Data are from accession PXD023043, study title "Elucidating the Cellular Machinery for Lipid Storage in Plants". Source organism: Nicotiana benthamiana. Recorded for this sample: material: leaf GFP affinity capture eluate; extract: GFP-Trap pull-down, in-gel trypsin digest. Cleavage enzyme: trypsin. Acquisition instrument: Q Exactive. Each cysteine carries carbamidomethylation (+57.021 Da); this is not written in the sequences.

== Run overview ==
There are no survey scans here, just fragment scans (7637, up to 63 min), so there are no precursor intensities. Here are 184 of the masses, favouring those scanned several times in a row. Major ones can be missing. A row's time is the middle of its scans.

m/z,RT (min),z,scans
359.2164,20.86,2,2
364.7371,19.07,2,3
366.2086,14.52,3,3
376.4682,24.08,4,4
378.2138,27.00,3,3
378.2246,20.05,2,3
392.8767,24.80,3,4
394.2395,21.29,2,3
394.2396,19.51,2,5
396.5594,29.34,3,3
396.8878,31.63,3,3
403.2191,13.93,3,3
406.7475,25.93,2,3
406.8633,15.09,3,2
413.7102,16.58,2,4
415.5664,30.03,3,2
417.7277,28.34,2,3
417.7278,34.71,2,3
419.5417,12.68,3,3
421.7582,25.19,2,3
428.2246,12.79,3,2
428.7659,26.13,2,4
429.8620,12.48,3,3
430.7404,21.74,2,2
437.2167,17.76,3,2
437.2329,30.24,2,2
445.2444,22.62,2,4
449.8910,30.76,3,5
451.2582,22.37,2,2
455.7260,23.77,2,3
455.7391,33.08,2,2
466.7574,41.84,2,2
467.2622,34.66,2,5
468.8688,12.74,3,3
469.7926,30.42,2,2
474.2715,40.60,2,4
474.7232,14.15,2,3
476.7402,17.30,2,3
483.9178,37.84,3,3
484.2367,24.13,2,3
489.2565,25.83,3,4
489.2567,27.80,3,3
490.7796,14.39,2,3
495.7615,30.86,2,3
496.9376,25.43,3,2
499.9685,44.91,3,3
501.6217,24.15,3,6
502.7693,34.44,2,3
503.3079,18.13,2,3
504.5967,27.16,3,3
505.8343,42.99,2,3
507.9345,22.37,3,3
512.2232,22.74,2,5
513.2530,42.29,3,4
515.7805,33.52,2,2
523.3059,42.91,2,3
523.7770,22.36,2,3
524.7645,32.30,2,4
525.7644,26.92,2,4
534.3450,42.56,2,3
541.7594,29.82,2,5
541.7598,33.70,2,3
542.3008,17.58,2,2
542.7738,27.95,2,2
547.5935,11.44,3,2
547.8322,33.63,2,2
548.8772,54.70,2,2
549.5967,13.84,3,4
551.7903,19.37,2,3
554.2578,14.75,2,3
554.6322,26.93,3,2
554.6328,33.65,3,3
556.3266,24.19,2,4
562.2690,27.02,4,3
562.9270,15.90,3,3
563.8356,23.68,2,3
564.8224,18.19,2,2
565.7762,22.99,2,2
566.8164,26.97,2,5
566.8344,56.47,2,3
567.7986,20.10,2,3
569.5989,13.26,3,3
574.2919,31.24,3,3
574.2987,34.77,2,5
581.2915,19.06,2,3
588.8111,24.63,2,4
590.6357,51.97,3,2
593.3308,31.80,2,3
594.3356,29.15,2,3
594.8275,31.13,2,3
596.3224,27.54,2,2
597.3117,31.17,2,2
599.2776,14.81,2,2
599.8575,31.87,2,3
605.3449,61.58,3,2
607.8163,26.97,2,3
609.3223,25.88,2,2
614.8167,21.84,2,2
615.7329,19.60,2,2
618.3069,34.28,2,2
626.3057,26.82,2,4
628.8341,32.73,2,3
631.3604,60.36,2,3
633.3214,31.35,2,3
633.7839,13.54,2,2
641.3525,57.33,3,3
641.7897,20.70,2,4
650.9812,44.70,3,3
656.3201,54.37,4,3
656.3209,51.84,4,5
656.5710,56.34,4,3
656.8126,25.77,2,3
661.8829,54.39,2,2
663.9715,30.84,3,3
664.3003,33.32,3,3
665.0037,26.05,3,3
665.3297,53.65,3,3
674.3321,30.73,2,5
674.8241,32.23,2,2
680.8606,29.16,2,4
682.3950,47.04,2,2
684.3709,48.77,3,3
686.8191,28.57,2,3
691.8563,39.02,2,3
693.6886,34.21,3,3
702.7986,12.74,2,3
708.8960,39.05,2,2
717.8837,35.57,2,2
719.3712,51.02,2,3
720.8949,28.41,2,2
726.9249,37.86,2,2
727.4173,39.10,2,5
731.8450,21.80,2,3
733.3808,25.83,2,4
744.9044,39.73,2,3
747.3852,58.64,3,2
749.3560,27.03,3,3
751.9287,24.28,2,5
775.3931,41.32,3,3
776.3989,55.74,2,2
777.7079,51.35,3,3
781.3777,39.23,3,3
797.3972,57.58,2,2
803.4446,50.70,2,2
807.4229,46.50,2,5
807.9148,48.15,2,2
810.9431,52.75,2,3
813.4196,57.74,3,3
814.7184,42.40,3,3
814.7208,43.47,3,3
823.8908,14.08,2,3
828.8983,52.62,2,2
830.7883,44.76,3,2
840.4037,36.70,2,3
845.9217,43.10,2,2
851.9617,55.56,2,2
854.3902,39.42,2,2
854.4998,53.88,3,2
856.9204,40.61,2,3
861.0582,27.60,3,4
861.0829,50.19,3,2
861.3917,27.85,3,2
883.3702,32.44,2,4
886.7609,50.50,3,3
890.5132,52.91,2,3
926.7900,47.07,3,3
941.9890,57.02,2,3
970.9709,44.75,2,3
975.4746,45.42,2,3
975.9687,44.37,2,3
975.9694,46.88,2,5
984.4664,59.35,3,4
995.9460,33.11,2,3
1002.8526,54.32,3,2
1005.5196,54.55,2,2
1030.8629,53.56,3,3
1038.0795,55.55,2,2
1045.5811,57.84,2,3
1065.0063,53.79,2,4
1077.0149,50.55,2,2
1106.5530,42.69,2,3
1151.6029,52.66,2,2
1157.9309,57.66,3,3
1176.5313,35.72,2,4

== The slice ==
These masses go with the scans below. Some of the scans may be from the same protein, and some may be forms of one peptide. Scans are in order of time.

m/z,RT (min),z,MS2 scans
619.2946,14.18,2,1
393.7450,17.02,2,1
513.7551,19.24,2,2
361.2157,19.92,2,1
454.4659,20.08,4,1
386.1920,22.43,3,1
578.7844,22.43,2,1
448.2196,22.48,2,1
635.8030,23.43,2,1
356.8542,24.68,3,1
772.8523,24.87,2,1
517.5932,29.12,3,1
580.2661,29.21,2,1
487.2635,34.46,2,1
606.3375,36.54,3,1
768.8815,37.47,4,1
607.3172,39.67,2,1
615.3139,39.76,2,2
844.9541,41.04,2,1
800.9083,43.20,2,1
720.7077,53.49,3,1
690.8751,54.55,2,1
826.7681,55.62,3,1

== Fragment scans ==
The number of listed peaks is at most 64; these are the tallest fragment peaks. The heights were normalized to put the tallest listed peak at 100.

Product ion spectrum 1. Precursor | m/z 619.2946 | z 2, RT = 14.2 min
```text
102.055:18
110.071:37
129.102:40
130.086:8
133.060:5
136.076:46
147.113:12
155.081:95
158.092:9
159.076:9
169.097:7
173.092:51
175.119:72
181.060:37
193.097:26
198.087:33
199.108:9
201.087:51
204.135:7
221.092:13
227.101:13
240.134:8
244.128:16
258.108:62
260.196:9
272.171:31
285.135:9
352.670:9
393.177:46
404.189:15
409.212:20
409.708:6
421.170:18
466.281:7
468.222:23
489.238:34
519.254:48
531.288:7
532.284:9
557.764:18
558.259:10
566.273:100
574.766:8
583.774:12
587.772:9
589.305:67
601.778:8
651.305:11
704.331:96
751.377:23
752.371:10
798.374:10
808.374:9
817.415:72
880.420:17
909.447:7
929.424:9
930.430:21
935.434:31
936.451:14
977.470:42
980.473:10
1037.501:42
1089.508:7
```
Top hit: AEGYIDGKNDR (0.99)
Source protein: a variant or close relative of 3-oxoacyl-[acyl-carrier-protein] synthase I, chloroplastic (LOC104246986, A0A1U7YQU4, Nicotiana sylvestris)
What each peak is:
- 102.055: imm(E)
- 136.076: imm(Y)
- 158.092: y1-NH3
- 173.092: a2
- 175.119: y1
- 193.097: internal GY-CO
- 201.087: b2
- 221.092: internal GY
- 258.108: b3
- 352.670: y6²⁺
- 393.177: a4
- 404.189: y3
- 409.212: y7²⁺
- 421.170: b4
- 519.254: y9²⁺
- 532.284: y4
- 574.766: y10-H2O²⁺
- 583.774: y10²⁺
- 589.305: y5
- 704.331: y6
- 817.415: y7
- 930.430: b9-H2O
- 980.473: y8
- 1037.501: y9

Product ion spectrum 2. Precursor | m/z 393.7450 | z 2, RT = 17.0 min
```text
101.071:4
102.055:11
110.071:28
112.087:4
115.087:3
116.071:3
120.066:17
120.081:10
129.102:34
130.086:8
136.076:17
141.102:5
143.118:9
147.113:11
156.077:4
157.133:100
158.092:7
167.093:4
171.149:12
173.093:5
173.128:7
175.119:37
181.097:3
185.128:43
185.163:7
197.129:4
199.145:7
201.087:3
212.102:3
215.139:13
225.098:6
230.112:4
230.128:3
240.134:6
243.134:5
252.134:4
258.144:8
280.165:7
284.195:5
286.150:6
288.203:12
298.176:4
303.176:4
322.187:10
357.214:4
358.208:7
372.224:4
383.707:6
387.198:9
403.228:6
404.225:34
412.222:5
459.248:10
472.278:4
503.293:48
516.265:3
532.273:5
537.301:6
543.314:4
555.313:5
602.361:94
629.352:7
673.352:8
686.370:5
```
Top hit: AIVVTQR (0.99)
Source protein: Sulfite reductase 1 [ferredoxin], chloroplastic (SIR1, O82802, Nicotiana tabacum)
What each peak is:
- 101.071: imm(Q)
- 112.087: imm(R-NH3)
- 157.133: a2
- 158.092: y1-NH3
- 171.149: internal VV-CO
- 175.119: y1
- 185.128: b2
- 199.145: internal VV
- 212.102: internal TQ-H2O
- 230.112: internal TQ
- 284.195: b3
- 286.150: y2-NH3
- 303.176: y2
- 387.198: y3-NH3
- 404.225: y3
- 503.293: y4
- 602.361: y5

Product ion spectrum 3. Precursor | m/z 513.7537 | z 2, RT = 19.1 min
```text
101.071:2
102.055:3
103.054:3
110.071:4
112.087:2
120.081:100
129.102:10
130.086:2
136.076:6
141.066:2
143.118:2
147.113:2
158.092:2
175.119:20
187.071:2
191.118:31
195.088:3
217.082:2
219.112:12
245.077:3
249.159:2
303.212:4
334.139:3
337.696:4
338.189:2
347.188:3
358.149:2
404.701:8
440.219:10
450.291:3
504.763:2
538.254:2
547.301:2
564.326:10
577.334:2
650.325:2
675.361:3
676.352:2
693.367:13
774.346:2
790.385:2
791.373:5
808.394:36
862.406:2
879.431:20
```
Top hit: FADENFKR (0.99)
Source protein: Peptidyl-prolyl cis-trans isomerase (LOC104236415, A0A1U7XG51, Nicotiana sylvestris)
What each peak is:
- 102.055: imm(E)
- 112.087: imm(R-NH3)
- 120.081: imm(F)
- 158.092: y1-NH3
- 175.119: y1
- 187.071: internal AD
- 191.118: a2
- 217.082: internal DE-CO
- 219.112: b2
- 245.077: internal DE
- 303.212: y2
- 334.139: b3
- 347.188: y5²⁺
- 404.701: y6²⁺
- 440.219: y7²⁺
- 547.301: y4-NH3
- 564.326: y4
- 675.361: y5-H2O
- 693.367: y5
- 790.385: y6-H2O
- 791.373: y6-NH3
- 808.394: y6
- 862.406: y7-NH3
- 879.431: y7

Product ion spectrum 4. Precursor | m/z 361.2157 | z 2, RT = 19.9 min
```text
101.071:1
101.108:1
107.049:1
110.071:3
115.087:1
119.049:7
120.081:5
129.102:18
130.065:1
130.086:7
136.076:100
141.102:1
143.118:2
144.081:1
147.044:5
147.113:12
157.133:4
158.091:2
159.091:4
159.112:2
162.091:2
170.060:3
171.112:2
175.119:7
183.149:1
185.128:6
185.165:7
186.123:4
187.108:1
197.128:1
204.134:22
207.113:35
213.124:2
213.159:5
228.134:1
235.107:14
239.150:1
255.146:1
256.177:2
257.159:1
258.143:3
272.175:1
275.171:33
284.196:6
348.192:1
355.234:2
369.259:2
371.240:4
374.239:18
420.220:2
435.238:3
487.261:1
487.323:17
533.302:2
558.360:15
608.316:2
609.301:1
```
Top hit: YAIVAGK (0.99)
Source protein: 3-oxoacyl-[acyl-carrier-protein] synthase I, chloroplastic (LOC104246986, A0A1U7YQU4, Nicotiana sylvestris)
What each peak is:
- 101.108: imm(K)
- 129.102: y1-H2O
- 130.086: y1-NH3
- 136.076: imm(Y)
- 143.118: internal VA-CO
- 147.113: y1
- 157.133: internal AI-CO
- 171.112: internal VA
- 185.128: internal AI
- 185.165: internal IV-CO
- 186.123: y2-H2O
- 187.108: y2-NH3
- 204.134: y2
- 207.113: a2
- 213.159: internal IV
- 228.134: internal VAG
- 235.107: b2
- 257.159: y3-H2O
- 258.143: y3-NH3
- 275.171: y3
- 284.196: internal AIV
- 348.192: b3
- 355.234: internal AIVA
- 374.239: y4
- 487.323: y5
- 558.360: y6

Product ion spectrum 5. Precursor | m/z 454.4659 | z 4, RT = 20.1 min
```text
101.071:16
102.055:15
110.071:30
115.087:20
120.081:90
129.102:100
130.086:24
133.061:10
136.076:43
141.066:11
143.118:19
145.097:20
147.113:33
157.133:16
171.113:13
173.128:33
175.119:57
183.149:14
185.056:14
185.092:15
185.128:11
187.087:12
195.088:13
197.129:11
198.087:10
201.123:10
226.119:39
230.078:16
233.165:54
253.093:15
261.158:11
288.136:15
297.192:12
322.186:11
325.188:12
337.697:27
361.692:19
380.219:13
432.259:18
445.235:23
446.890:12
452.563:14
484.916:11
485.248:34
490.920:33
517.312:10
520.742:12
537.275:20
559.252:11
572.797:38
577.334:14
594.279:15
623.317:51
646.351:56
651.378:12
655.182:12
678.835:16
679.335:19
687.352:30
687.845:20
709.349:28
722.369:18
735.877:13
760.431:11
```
Top hit: NDDPQTASRPWDKER (0.99)
Source protein: 3-oxoacyl-[acyl-carrier-protein] synthase I, chloroplastic (LOC104246986, A0A1U7YQU4, Nicotiana sylvestris)
What each peak is:
- 101.071: imm(Q)
- 102.055: imm(E)
- 175.119: y1
- 230.078: b2
- 432.259: y3
- 485.248: y7-NH3²⁺
- 490.920: y12³⁺
- 537.275: y8²⁺
- 559.252: internal WDKE
- 572.797: y9²⁺
- 623.317: y10²⁺
- 678.835: y11-NH3²⁺
- 679.335: y11-NH3²⁺ iso1
- 687.352: y11²⁺
- 735.877: y12²⁺

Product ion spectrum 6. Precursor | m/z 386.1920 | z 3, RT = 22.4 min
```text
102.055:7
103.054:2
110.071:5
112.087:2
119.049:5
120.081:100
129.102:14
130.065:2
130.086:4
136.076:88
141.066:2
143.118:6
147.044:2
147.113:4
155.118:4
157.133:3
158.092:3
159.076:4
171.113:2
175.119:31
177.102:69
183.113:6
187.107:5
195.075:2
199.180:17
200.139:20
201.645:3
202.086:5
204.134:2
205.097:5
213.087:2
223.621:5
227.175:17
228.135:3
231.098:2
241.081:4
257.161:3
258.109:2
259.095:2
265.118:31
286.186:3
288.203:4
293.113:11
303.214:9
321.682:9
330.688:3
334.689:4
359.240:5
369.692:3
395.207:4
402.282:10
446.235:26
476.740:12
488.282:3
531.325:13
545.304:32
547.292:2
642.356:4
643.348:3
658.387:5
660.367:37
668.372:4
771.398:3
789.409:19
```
Top hit: GFYEEEVKR (0.99)
Source protein: V-type proton ATPase subunit (LOC104216714, A0A1U7VJM3, Nicotiana sylvestris)
What each peak is:
- 102.055: imm(E)
- 112.087: imm(R-NH3)
- 120.081: imm(F)
- 136.076: imm(Y)
- 158.092: y1-NH3
- 175.119: y1
- 177.102: a2
- 201.645: y3²⁺
- 205.097: b2
- 231.098: internal EE-CO
- 241.081: internal EE-H2O
- 257.161: y4-H2O²⁺
- 259.095: internal EE
- 265.118: internal YE-CO
- 286.186: y2-NH3
- 293.113: internal YE
- 303.214: y2
- 321.682: y5-H2O²⁺
- 330.688: y5²⁺
- 395.207: y6²⁺
- 402.282: y3
- 476.740: y7²⁺
- 531.325: y4
- 642.356: y5-H2O
- 660.367: y5
- 771.398: y6-H2O
- 789.409: y6

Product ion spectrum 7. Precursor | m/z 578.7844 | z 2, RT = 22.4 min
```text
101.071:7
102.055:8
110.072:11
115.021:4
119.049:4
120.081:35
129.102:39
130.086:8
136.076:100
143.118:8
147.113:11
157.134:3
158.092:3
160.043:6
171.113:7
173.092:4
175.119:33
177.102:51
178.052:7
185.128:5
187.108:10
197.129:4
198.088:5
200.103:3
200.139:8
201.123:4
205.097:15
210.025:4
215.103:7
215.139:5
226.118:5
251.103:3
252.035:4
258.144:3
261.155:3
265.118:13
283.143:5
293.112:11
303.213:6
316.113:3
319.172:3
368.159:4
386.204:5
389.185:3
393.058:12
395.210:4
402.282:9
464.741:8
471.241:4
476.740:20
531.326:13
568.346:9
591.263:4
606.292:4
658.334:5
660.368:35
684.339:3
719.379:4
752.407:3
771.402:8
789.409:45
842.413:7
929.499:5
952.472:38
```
Same neutral mass as scan 6, at another charge and at about the same time. The peaks in common include that scan's y1, y2, y3, y4, y5, y6, y6²⁺ and y7²⁺.
Top hit: GFYEEEVKR (0.99)
Source protein: V-type proton ATPase subunit (LOC104216714, A0A1U7VJM3, Nicotiana sylvestris)
What each peak is:
- 102.055: imm(E)
- 120.081: imm(F)
- 136.076: imm(Y)
- 158.092: y1-NH3
- 175.119: y1
- 177.102: a2
- 205.097: b2
- 265.118: internal YE-CO
- 293.112: internal YE
- 303.213: y2
- 368.159: b3
- 386.204: y6-H2O²⁺
- 395.210: y6²⁺
- 402.282: y3
- 476.740: y7²⁺
- 531.326: y4
- 660.368: y5
- 771.402: y6-H2O
- 789.409: y6
- 952.472: y7

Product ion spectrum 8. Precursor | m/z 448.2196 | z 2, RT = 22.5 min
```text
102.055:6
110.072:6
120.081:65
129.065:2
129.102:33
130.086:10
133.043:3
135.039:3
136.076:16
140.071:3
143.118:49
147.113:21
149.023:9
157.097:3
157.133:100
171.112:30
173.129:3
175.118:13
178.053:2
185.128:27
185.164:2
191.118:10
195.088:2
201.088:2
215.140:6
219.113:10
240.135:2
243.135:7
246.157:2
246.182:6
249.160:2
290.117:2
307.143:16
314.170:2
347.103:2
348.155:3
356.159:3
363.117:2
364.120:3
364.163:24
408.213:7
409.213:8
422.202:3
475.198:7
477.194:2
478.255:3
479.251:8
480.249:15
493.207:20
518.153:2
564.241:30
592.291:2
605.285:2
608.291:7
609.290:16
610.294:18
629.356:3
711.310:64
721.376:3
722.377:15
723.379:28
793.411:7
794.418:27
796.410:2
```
Top hit: AIFAEGCK (0.99)
Source protein: Chaperonin CPN60-2, mitochondrial (LOC104246573, A0A1U7YC33, Nicotiana sylvestris)
What each peak is:
- 102.055: imm(E)
- 120.081: imm(F)
- 129.102: y1-H2O
- 130.086: y1-NH3
- 133.043: imm(C(cam))
- 147.113: y1
- 157.133: a2
- 185.128: b2
- 191.118: internal FA-CO
- 201.088: internal AE
- 219.113: internal FA
- 290.117: y2-NH3
- 307.143: y2
- 347.103: internal EGC
- 348.155: internal FAE
- 356.159: y6²⁺
- 364.163: y3
- 475.198: y4-H2O
- 493.207: y4
- 564.241: y5
- 711.310: y6

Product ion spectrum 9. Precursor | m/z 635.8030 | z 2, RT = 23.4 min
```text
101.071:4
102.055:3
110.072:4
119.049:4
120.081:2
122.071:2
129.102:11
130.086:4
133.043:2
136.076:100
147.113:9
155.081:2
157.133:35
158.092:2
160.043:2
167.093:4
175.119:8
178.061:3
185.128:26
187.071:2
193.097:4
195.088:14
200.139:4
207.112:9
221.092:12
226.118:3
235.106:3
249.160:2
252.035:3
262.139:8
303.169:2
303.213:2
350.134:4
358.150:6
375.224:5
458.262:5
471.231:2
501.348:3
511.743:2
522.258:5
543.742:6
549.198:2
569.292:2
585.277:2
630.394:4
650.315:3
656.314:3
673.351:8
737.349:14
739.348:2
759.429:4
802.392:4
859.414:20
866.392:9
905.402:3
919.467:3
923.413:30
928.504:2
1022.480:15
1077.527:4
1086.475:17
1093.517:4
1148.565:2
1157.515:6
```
Top hit: LAYGESQM(ox)LDK (0.99)
Source protein: V-type proton ATPase subunit (LOC104216714, A0A1U7VJM3, Nicotiana sylvestris)
What each peak is:
- 101.071: imm(Q)
- 102.055: imm(E)
- 129.102: y1-H2O
- 130.086: y1-NH3
- 136.076: imm(Y)
- 147.113: y1
- 157.133: a2
- 185.128: b2
- 187.071: internal GE
- 193.097: internal YG-CO
- 207.112: internal AY-CO
- 221.092: internal YG
- 235.106: internal AY
- 262.139: y2
- 350.134: internal YGE
- 375.224: y3
- 458.262: y4-CH4SO
- 511.743: y9-CH4SO²⁺
- 522.258: y4
- 543.742: y9²⁺
- 650.315: y5
- 673.351: y6-CH4SO
- 737.349: y6
- 802.392: y7-CH4SO
- 859.414: y8-CH4SO
- 866.392: y7
- 905.402: y8-H2O
- 923.413: y8
- 1022.480: y9-CH4SO
- 1086.475: y9
- 1093.517: y10-CH4SO
- 1157.515: y10

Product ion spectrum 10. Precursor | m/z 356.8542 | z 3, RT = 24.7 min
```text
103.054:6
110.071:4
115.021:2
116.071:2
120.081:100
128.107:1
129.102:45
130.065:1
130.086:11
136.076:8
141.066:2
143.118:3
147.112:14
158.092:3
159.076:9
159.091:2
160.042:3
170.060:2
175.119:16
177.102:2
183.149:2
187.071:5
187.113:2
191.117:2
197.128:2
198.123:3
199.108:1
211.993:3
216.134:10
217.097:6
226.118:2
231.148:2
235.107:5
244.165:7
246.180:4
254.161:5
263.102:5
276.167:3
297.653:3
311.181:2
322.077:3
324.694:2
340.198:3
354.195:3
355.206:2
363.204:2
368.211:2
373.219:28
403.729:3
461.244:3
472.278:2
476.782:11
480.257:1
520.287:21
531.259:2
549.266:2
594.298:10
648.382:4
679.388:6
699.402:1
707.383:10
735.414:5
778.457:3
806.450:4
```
Top hit: FDASKFPTR (0.99)
Source protein: 3-oxoacyl-[acyl-carrier-protein] synthase I, chloroplastic (LOC104246986, A0A1U7YQU4, Nicotiana sylvestris)
What each peak is:
- 120.081: imm(F)
- 141.066: internal AS-H2O
- 158.092: y1-NH3
- 159.076: internal AS
- 175.119: y1
- 187.071: internal DA
- 187.113: y3²⁺
- 198.123: internal SK-H2O
- 199.108: internal PT
- 216.134: internal SK
- 235.107: a2
- 263.102: b2
- 276.167: y2
- 324.694: y5²⁺
- 355.206: y3-H2O
- 363.204: internal SKF
- 368.211: y6²⁺
- 373.219: y3
- 403.729: y7²⁺
- 461.244: y8²⁺
- 520.287: y4
- 531.259: b5-H2O
- 549.266: b5
- 648.382: y5
- 735.414: y6
- 806.450: y7

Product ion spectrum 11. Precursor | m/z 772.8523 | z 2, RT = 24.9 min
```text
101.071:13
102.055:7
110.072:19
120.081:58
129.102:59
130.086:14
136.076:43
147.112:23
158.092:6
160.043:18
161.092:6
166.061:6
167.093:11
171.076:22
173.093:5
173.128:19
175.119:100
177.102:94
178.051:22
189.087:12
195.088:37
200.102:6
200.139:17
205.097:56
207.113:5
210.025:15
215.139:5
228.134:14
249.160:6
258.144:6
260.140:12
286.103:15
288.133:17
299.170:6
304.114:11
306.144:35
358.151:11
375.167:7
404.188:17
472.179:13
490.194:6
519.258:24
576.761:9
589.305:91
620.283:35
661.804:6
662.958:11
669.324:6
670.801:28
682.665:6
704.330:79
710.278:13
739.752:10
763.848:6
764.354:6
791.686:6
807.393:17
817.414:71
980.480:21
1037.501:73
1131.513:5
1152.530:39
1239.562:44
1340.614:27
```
Top hit: GFTSDGYIDGKNDR (0.99)
Source protein: 3-oxoacyl-[acyl-carrier-protein] synthase I, chloroplastic (LOC104246986, A0A1U7YQU4, Nicotiana sylvestris)
What each peak is:
- 120.081: imm(F)
- 136.076: imm(Y)
- 158.092: y1-NH3
- 161.092: internal TS-CO
- 171.076: internal TS-H2O
- 175.119: y1
- 177.102: a2
- 189.087: internal TS
- 205.097: b2
- 286.103: internal TSD-H2O
- 288.133: b3-H2O
- 304.114: internal TSD
- 306.144: b3
- 375.167: b4-H2O
- 404.188: y3
- 490.194: b5-H2O
- 519.258: y9²⁺
- 576.761: y10²⁺
- 589.305: y5
- 620.283: y11²⁺
- 661.804: y12-H2O²⁺
- 670.801: y12²⁺
- 704.330: y6
- 710.278: b7-H2O
- 763.848: prec-H2O²⁺
- 764.354: prec-H2O²⁺ iso1
- 817.414: y7
- 980.480: y8
- 1037.501: y9
- 1152.530: y10
- 1239.562: y11
- 1340.614: y12

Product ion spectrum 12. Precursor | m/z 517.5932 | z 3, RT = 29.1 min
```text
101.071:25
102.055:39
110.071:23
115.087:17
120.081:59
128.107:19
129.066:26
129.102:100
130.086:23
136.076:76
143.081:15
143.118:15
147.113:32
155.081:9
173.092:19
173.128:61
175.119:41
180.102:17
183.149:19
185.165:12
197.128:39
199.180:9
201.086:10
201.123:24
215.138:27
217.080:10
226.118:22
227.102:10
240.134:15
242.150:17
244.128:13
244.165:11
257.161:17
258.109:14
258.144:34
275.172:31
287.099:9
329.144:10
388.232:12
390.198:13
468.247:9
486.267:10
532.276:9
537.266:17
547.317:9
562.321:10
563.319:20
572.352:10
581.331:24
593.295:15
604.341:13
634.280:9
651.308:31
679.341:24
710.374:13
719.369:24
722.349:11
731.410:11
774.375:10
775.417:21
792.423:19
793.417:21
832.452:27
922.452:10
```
Top hit: ELDKLETANFDQK (0.99)
Source protein: Chaperonin CPN60-2, mitochondrial (LOC104246573, A0A1U7YC33, Nicotiana sylvestris)
What each peak is:
- 101.071: imm(Q)
- 102.055: a1
- 120.081: imm(F)
- 129.102: y1-H2O
- 130.086: y1-NH3
- 147.113: y1
- 215.138: a2
- 257.161: y2-H2O
- 258.144: y2-NH3
- 275.172: y2
- 390.198: y3
- 468.247: b4-H2O
- 537.266: y4
- 581.331: b5-H2O
- 634.280: y5-NH3
- 651.308: y5
- 710.374: b6-H2O
- 722.349: y6

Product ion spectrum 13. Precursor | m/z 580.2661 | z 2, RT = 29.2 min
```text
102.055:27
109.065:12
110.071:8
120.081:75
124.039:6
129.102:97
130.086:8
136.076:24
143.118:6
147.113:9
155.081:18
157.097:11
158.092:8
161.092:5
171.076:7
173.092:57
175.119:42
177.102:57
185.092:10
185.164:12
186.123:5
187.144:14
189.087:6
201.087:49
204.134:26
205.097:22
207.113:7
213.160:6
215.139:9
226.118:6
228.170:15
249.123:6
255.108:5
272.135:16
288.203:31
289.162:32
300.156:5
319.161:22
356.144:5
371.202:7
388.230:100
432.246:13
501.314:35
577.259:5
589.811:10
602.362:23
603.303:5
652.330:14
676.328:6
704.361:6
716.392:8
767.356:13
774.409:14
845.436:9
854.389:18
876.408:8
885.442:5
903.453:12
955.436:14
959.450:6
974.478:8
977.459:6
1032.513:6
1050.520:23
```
Against scan 11, this peptide measures about 385.17 Da lighter. Recurring here: scan 11's b2. Shifted by that mass: scan 11's y5 to 204.134 (y2 here), y6 to 319.161 (y3 here), y7 to 432.246 (y4 here), y9 to 652.330 (y6 here), y10 to 767.356 (y7 here).
Top hit: GFTSDGYIDGK (0.99)
Source protein: 3-oxoacyl-[acyl-carrier-protein] synthase I, chloroplastic (LOC104246986, A0A1U7YQU4, Nicotiana sylvestris)
What each peak is:
- 120.081: imm(F)
- 129.102: y1-H2O
- 130.086: y1-NH3
- 136.076: imm(Y)
- 147.113: y1
- 177.102: a2
- 186.123: y2-H2O
- 204.134: y2
- 205.097: b2
- 319.161: y3
- 432.246: y4
- 652.330: y6
- 767.356: y7
- 854.389: y8
- 955.436: y9

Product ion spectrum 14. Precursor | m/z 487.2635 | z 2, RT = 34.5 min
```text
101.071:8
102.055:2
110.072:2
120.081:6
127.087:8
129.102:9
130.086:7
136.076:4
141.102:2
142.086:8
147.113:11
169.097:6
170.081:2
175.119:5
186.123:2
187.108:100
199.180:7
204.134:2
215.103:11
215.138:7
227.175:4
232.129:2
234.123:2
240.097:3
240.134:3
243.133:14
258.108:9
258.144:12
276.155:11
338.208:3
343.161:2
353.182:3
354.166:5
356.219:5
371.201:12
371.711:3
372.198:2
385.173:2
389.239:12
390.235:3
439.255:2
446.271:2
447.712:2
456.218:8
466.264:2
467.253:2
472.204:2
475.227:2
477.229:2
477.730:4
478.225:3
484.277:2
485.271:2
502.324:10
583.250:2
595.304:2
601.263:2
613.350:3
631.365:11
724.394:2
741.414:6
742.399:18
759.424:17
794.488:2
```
Top hit: DVQELLEK (0.99)
Source protein: V-type proton ATPase subunit (LOC104216714, A0A1U7VJM3, Nicotiana sylvestris)
What each peak is:
- 101.071: imm(Q)
- 102.055: imm(E)
- 129.102: y1-H2O
- 130.086: y1-NH3
- 147.113: y1
- 187.108: a2
- 199.180: internal LL-CO
- 215.103: b2
- 215.138: internal EL-CO
- 227.175: internal LL
- 240.097: internal QE-H2O
- 243.133: internal EL
- 258.108: internal QE
- 258.144: y2-H2O
- 276.155: y2
- 338.208: internal ELL-H2O
- 343.161: b3
- 356.219: internal ELL
- 389.239: y3
- 472.204: b4
- 484.277: internal QELL
- 502.324: y4
- 613.350: y5-H2O
- 631.365: y5
- 741.414: y6-H2O
- 742.399: y6-NH3
- 759.424: y6

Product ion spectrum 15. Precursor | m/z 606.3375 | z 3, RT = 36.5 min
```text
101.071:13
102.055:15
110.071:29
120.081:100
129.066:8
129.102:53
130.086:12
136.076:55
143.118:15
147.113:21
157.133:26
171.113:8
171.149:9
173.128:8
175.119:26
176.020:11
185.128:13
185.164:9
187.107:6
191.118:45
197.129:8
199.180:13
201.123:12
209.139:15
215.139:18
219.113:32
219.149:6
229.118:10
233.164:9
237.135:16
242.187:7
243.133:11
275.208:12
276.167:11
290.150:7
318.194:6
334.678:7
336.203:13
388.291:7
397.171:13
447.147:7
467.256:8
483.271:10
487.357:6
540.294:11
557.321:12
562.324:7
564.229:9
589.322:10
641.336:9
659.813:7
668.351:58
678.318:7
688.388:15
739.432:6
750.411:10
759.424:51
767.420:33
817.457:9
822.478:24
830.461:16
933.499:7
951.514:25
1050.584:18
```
Top hit: HVVFGQVVEGYDVIKK (0.99)
Source protein: Peptidyl-prolyl cis-trans isomerase (LOC104236415, A0A1U7XG51, Nicotiana sylvestris)
What each peak is:
- 101.071: imm(Q)
- 102.055: imm(E)
- 110.071: imm(H)
- 120.081: imm(F)
- 129.102: y1-H2O
- 130.086: y1-NH3
- 136.076: imm(Y)
- 147.113: y1
- 201.123: internal VE-CO
- 209.139: a2
- 229.118: internal VE
- 237.135: b2
- 242.187: internal IK
- 275.208: y2
- 318.194: b3-H2O
- 334.678: b6²⁺
- 336.203: b3
- 388.291: y3
- 467.256: y8-H2O²⁺
- 483.271: b4
- 487.357: y4
- 540.294: b5
- 668.351: b6
- 767.420: b7
- 822.478: y7
- 933.499: y8-H2O
- 951.514: y8
- 1050.584: y9

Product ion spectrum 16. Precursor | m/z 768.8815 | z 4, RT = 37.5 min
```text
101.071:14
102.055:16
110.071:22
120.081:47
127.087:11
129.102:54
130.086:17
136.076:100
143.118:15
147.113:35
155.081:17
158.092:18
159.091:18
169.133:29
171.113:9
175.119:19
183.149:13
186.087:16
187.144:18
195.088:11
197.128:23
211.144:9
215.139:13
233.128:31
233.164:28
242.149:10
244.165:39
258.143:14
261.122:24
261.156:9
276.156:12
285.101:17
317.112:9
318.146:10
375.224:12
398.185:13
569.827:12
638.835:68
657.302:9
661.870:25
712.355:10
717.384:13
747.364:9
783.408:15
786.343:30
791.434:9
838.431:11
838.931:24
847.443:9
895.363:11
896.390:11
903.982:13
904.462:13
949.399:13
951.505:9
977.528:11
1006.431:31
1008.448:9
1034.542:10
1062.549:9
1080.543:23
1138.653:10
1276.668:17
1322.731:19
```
Top hit: M(ox)HLSATEYGPYLQNEPSPLHTTTIVEK (0.98)
Source protein: V-type proton ATPase subunit (LOC104216714, A0A1U7VJM3, Nicotiana sylvestris)
What each peak is:
- 101.071: imm(Q)
- 102.055: imm(E)
- 110.071: imm(H)
- 129.102: y1-H2O
- 130.086: y1-NH3
- 136.076: imm(Y)
- 147.113: y1
- 258.143: y2-H2O
- 276.156: y2
- 285.101: b2
- 318.146: internal YGP
- 375.224: y3
- 398.185: b3
- 569.827: y10²⁺
- 657.302: b6
- 661.870: y12²⁺
- 717.384: y13-H2O²⁺
- 783.408: y14²⁺
- 786.343: b7
- 838.431: y15-H2O²⁺
- 838.931: y15-NH3²⁺
- 847.443: y15²⁺
- 903.982: y16²⁺
- 949.399: b8
- 1006.431: b9
- 1062.549: y19²⁺
- 1138.653: y10
- 1322.731: y12

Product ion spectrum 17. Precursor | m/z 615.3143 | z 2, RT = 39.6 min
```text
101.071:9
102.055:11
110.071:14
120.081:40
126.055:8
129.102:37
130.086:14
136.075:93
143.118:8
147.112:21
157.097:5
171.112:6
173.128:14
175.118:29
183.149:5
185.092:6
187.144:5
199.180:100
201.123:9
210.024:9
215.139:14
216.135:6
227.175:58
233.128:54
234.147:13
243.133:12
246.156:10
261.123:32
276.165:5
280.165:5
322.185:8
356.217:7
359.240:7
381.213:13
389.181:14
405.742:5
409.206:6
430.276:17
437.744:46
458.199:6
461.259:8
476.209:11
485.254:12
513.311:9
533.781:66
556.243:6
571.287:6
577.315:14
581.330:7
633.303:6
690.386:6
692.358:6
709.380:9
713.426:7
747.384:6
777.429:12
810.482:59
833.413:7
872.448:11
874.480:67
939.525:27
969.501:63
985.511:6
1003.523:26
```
Top hit: YPPYQSIFSK (0.99)
Source protein: V-type proton ATPase subunit (LOC104216714, A0A1U7VJM3, Nicotiana sylvestris)
What each peak is:
- 101.071: imm(Q)
- 120.081: imm(F)
- 129.102: y1-H2O
- 130.086: y1-NH3
- 136.075: imm(Y)
- 147.112: y1
- 216.135: y2-H2O
- 233.128: a2
- 234.147: y2
- 261.123: b2
- 381.213: y3
- 389.181: internal PYQ
- 476.209: internal PYQS
- 485.254: y8²⁺
- 533.781: y9²⁺
- 581.330: y5
- 692.358: y6-NH3
- 709.380: y6
- 872.448: y7
- 969.501: y8

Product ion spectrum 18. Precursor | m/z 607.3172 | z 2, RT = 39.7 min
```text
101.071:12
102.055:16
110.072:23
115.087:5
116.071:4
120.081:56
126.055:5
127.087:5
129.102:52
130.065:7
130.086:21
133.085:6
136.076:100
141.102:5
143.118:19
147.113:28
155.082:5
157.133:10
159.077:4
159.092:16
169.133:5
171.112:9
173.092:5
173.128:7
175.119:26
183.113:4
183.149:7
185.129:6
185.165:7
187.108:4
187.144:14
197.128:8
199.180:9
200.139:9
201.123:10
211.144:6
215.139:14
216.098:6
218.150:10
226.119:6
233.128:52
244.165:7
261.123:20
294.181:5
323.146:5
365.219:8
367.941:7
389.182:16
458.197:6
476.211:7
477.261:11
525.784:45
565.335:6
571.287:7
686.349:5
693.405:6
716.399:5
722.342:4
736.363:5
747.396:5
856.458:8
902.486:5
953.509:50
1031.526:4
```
Top hit: YPPYQSIFAK (0.99)
Source protein: a variant or close relative of V-type proton ATPase subunit (LOC104216714, A0A1U7VJM3, Nicotiana sylvestris)
What each peak is:
- 101.071: imm(Q)
- 120.081: imm(F)
- 129.102: y1-H2O
- 130.086: y1-NH3
- 136.076: imm(Y)
- 147.113: y1
- 200.139: y2-H2O
- 201.123: y2-NH3
- 216.098: internal QS
- 218.150: y2
- 233.128: a2
- 261.123: b2
- 365.219: y3
- 389.182: internal PYQ
- 476.211: internal PYQS
- 477.261: y8²⁺
- 525.784: y9²⁺
- 565.335: y5
- 686.349: internal PPYQSI
- 736.363: internal PYQSIF
- 856.458: y7
- 953.509: y8

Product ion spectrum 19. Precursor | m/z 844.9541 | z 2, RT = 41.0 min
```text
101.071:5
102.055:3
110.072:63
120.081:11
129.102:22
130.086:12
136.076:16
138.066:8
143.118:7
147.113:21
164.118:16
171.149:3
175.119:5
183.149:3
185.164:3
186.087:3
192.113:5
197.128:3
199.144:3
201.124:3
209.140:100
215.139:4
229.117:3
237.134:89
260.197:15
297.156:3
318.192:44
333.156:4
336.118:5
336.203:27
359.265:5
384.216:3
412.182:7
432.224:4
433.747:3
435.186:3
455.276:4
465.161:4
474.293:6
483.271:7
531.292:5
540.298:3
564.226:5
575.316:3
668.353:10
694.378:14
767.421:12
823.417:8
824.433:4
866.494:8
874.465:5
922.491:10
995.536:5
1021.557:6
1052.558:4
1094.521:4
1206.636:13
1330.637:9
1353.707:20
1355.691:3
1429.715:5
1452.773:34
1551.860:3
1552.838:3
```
Relative to scan 15, this peptide measures about 128.10 Da lighter. Shared peaks include scan 15's b2, b3, b4, b5, b6, b7 and y1. Shifted by that mass: scan 15's y3 to 260.197 (y2 here), y4 to 359.265 (y3 here), y7 to 694.378 (y6 here), y8 to 823.417 (y7 here), y9 to 922.491 (y8 here).
Top hit: HVVFGQVVEGYDVIK (0.99)
Source protein: Peptidyl-prolyl cis-trans isomerase (LOC104236415, A0A1U7XG51, Nicotiana sylvestris)
What each peak is:
- 101.071: imm(Q)
- 102.055: imm(E)
- 110.072: imm(H)
- 120.081: imm(F)
- 129.102: y1-H2O
- 130.086: y1-NH3
- 136.076: imm(Y)
- 147.113: y1
- 171.149: internal VV-CO
- 186.087: internal GQ
- 199.144: internal VV
- 201.124: internal VE-CO
- 209.140: a2
- 229.117: internal VE
- 237.134: b2
- 260.197: y2
- 318.192: b3-H2O
- 333.156: internal FGQ
- 336.118: internal GYD
- 336.203: b3
- 359.265: y3
- 384.216: b7²⁺
- 432.224: internal VFGQ
- 433.747: b8²⁺
- 435.186: internal GYDV
- 455.276: a4
- 465.161: internal EGYD
- 474.293: y4
- 483.271: b4
- 540.298: b5
- 575.316: y10²⁺
- 668.353: b6
- 694.378: y6
- 767.421: b7
- 823.417: y7
- 866.494: b8
- 922.491: y8
- 995.536: b9
- 1021.557: y9
- 1052.558: b10
- 1206.636: y11
- 1330.637: b12
- 1353.707: y12
- 1429.715: b13
- 1452.773: y13
- 1551.860: y14

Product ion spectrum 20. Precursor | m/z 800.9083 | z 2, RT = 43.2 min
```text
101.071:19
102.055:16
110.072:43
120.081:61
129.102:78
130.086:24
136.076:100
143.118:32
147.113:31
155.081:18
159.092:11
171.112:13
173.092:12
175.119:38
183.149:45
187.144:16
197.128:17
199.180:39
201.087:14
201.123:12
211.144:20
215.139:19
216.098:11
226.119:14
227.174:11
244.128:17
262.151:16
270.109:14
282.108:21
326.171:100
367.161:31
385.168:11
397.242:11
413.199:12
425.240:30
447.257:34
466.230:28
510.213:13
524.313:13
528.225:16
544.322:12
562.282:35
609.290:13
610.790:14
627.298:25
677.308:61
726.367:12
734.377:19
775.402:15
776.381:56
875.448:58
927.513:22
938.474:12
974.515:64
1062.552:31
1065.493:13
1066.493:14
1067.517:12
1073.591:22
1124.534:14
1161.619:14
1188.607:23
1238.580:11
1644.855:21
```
Top hit: no confident match
Seems to contain ions of: YRVENLYEGPLDDQYANAIR (3+), giving y1 175.119, y5 544.322, b7 938.474, y9 1065.493, b8 1067.517, b9 1124.534

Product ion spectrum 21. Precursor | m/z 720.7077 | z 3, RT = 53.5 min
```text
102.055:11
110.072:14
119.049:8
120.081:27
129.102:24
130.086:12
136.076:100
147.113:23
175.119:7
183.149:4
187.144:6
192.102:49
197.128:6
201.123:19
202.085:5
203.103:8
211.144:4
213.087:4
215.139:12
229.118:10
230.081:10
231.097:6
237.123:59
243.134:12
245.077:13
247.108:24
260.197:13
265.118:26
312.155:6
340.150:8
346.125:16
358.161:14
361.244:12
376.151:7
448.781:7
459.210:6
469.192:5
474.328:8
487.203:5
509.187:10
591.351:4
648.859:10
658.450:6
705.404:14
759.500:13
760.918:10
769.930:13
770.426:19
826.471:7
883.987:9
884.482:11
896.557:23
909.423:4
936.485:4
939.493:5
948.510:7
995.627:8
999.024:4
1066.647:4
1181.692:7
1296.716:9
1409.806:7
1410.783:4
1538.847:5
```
Top hit: YTEDIELDDAVHTAILTLK (0.99)
Source protein: Proteasome subunit alpha type (LOC104237064, A0A1U7XSG9, Nicotiana sylvestris)
What each peak is:
- 102.055: imm(E)
- 110.072: imm(H)
- 129.102: y1-H2O
- 130.086: y1-NH3
- 136.076: imm(Y)
- 147.113: y1
- 187.144: internal LT-CO
- 197.128: internal LT-H2O
- 201.123: internal DI-CO
- 203.103: internal TE-CO
- 213.087: internal TE-H2O
- 215.139: internal LT
- 229.118: internal DI
- 231.097: internal TE
- 237.123: a2
- 243.134: internal IE
- 245.077: internal ED
- 247.108: b2-H2O
- 260.197: y2
- 265.118: b2
- 340.150: internal EDI-H2O
- 346.125: internal TED
- 358.161: internal EDI
- 361.244: y3
- 376.151: b3-H2O
- 448.781: y8²⁺
- 459.210: internal TEDI
- 474.328: y4
- 487.203: internal EDIE
- 509.187: b4
- 591.351: y11²⁺
- 648.859: y12²⁺
- 658.450: y6
- 705.404: y13²⁺
- 759.500: y7
- 760.918: y14-H2O²⁺
- 769.930: y14²⁺
- 770.426: y14²⁺ iso1
- 826.471: y15²⁺
- 883.987: y16²⁺
- 884.482: y16²⁺ iso1
- 896.557: y8
- 939.493: y17-H2O²⁺
- 948.510: y17²⁺
- 995.627: y9
- 999.024: y18²⁺
- 1181.692: y11
- 1296.716: y12
- 1409.806: y13
- 1538.847: y14

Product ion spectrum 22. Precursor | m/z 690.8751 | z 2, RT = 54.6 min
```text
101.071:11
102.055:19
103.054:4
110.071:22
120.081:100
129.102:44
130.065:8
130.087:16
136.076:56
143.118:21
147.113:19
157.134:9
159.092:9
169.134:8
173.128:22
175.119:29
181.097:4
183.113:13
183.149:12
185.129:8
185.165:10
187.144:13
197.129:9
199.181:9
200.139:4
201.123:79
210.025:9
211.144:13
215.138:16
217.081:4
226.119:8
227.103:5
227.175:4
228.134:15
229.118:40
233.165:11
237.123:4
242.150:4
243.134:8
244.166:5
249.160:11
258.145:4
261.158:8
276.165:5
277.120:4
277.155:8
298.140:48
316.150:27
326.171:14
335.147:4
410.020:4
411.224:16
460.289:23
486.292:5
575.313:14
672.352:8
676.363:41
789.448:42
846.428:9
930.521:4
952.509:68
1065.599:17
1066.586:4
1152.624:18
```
Top hit: DLSLYLTDLATR (0.99)
Source protein: WD repeat-containing protein 48 (LOC104226275, A0A1U7W949, Nicotiana sylvestris)
What each peak is:
- 136.076: imm(Y)
- 157.134: internal LA-CO
- 175.119: y1
- 185.129: internal LA
- 187.144: internal LT-CO
- 197.129: internal LT-H2O
- 201.123: a2
- 215.138: internal LT
- 217.081: internal TD
- 229.118: b2
- 249.160: internal LY-CO
- 276.165: y2
- 277.155: internal LY
- 298.140: b3-H2O
- 316.150: b3
- 411.224: b4-H2O
- 460.289: y4
- 575.313: y5
- 676.363: y6
- 789.448: y7
- 952.509: y8
- 1065.599: y9
- 1152.624: y10

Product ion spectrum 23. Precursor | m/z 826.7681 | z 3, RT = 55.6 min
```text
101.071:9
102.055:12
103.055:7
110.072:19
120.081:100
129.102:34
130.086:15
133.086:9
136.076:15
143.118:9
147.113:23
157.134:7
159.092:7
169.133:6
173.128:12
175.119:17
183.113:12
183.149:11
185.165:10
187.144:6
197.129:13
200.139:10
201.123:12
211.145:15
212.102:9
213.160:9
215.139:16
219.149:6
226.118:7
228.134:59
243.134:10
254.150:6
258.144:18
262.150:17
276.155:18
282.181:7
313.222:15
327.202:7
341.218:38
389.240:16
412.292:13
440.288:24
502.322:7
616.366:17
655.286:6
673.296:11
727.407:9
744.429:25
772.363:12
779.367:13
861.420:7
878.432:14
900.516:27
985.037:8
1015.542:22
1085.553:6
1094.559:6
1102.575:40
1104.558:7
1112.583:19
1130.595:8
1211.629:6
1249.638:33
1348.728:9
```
Top hit: AGVLVGTGM(ox)GGLTVFSDGVQNLIEK (0.99)
Source protein: 3-oxoacyl-[acyl-carrier-protein] synthase I, chloroplastic (LOC104246986, A0A1U7YQU4, Nicotiana sylvestris)
What each peak is:
- 101.071: a2
- 102.055: imm(E)
- 120.081: imm(F)
- 129.102: y1-H2O
- 130.086: y1-NH3
- 147.113: y1
- 173.128: internal TV-CO
- 183.113: internal TV-H2O
- 185.165: internal VL-CO
- 187.144: internal LT-CO
- 197.129: internal LT-H2O
- 200.139: a3
- 201.123: internal TV
- 213.160: internal VL
- 215.139: internal LT
- 228.134: b3
- 243.134: internal IE
- 258.144: y2-H2O
- 276.155: y2
- 313.222: a4
- 341.218: b4
- 389.240: y3
- 412.292: a5
- 440.288: b5
- 502.322: y4
- 616.366: y5
- 744.429: y6
- 900.516: y8
- 1015.542: y9
- 1085.553: y10-NH3
- 1102.575: y10
- 1112.583: b13-H2O
- 1130.595: b13
- 1249.638: y11

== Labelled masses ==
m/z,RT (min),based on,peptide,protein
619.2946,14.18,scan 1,AEGYIDGKNDR,"a variant or close relative of 3-oxoacyl-[acyl-carrier-protein] synthase I, chloroplastic (A0A1U7YQU4)"
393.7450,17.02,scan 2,AIVVTQR,SIR1
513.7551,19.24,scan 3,FADENFKR,Peptidyl-prolyl cis-trans isomerase (A0A1U7XG51)
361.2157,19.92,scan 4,YAIVAGK,"3-oxoacyl-[acyl-carrier-protein] synthase I, chloroplastic (A0A1U7YQU4)"
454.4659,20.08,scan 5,NDDPQTASRPWDKER,"3-oxoacyl-[acyl-carrier-protein] synthase I, chloroplastic (A0A1U7YQU4)"
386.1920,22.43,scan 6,GFYEEEVKR,V-type proton ATPase subunit (A0A1U7VJM3)
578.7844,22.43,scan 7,GFYEEEVKR,V-type proton ATPase subunit (A0A1U7VJM3)
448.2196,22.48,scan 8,AIFAEGCK,"Chaperonin CPN60-2, mitochondrial (A0A1U7YC33)"
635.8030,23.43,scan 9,LAYGESQM(ox)LDK,V-type proton ATPase subunit (A0A1U7VJM3)
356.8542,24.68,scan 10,FDASKFPTR,"3-oxoacyl-[acyl-carrier-protein] synthase I, chloroplastic (A0A1U7YQU4)"
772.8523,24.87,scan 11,GFTSDGYIDGKNDR,"3-oxoacyl-[acyl-carrier-protein] synthase I, chloroplastic (A0A1U7YQU4)"
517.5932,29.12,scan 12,ELDKLETANFDQK,"Chaperonin CPN60-2, mitochondrial (A0A1U7YC33)"
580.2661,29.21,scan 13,GFTSDGYIDGK,"3-oxoacyl-[acyl-carrier-protein] synthase I, chloroplastic (A0A1U7YQU4)"
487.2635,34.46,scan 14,DVQELLEK,V-type proton ATPase subunit (A0A1U7VJM3)
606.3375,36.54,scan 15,HVVFGQVVEGYDVIKK,Peptidyl-prolyl cis-trans isomerase (A0A1U7XG51)
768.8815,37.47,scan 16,M(ox)HLSATEYGPYLQNEPSPLHTTTIVEK,V-type proton ATPase subunit (A0A1U7VJM3)
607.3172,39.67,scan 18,YPPYQSIFAK,a variant or close relative of V-type proton ATPase subunit (A0A1U7VJM3)
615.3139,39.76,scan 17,YPPYQSIFSK,V-type proton ATPase subunit (A0A1U7VJM3)
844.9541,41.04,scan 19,HVVFGQVVEGYDVIK,Peptidyl-prolyl cis-trans isomerase (A0A1U7XG51)
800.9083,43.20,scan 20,unknown,-
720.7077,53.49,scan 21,YTEDIELDDAVHTAILTLK,Proteasome subunit alpha type (A0A1U7XSG9)
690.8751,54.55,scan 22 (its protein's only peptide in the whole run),DLSLYLTDLATR,WD repeat-containing protein 48 (A0A1U7W949) (rests on one peptide)
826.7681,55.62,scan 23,AGVLVGTGM(ox)GGLTVFSDGVQNLIEK,"3-oxoacyl-[acyl-carrier-protein] synthase I, chloroplastic (A0A1U7YQU4)"

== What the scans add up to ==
- Scans 1, 4, 5, 10, 11, 13 and 23: 7 peptides of 3-oxoacyl-[acyl-carrier-protein] synthase I, chloroplastic (LOC104246986, A0A1U7YQU4, Nicotiana sylvestris) or of its close relatives.
- Scans 3, 15 and 19: 3 peptides of Peptidyl-prolyl cis-trans isomerase (LOC104236415, A0A1U7XG51, Nicotiana sylvestris). These scans cover residues 90-97 and 133-148 of its 172 residues.
- Scans 6, 7, 9, 14, 16, 17 and 18: 6 peptides of V-type proton ATPase subunit (LOC104216714, A0A1U7VJM3, Nicotiana sylvestris) or of its close relatives.
- Scans 8 and 12: 2 peptides of Chaperonin CPN60-2, mitochondrial (LOC104246573, A0A1U7YC33, Nicotiana sylvestris). These scans cover residues 129-136 and 456-468 of its 575 residues.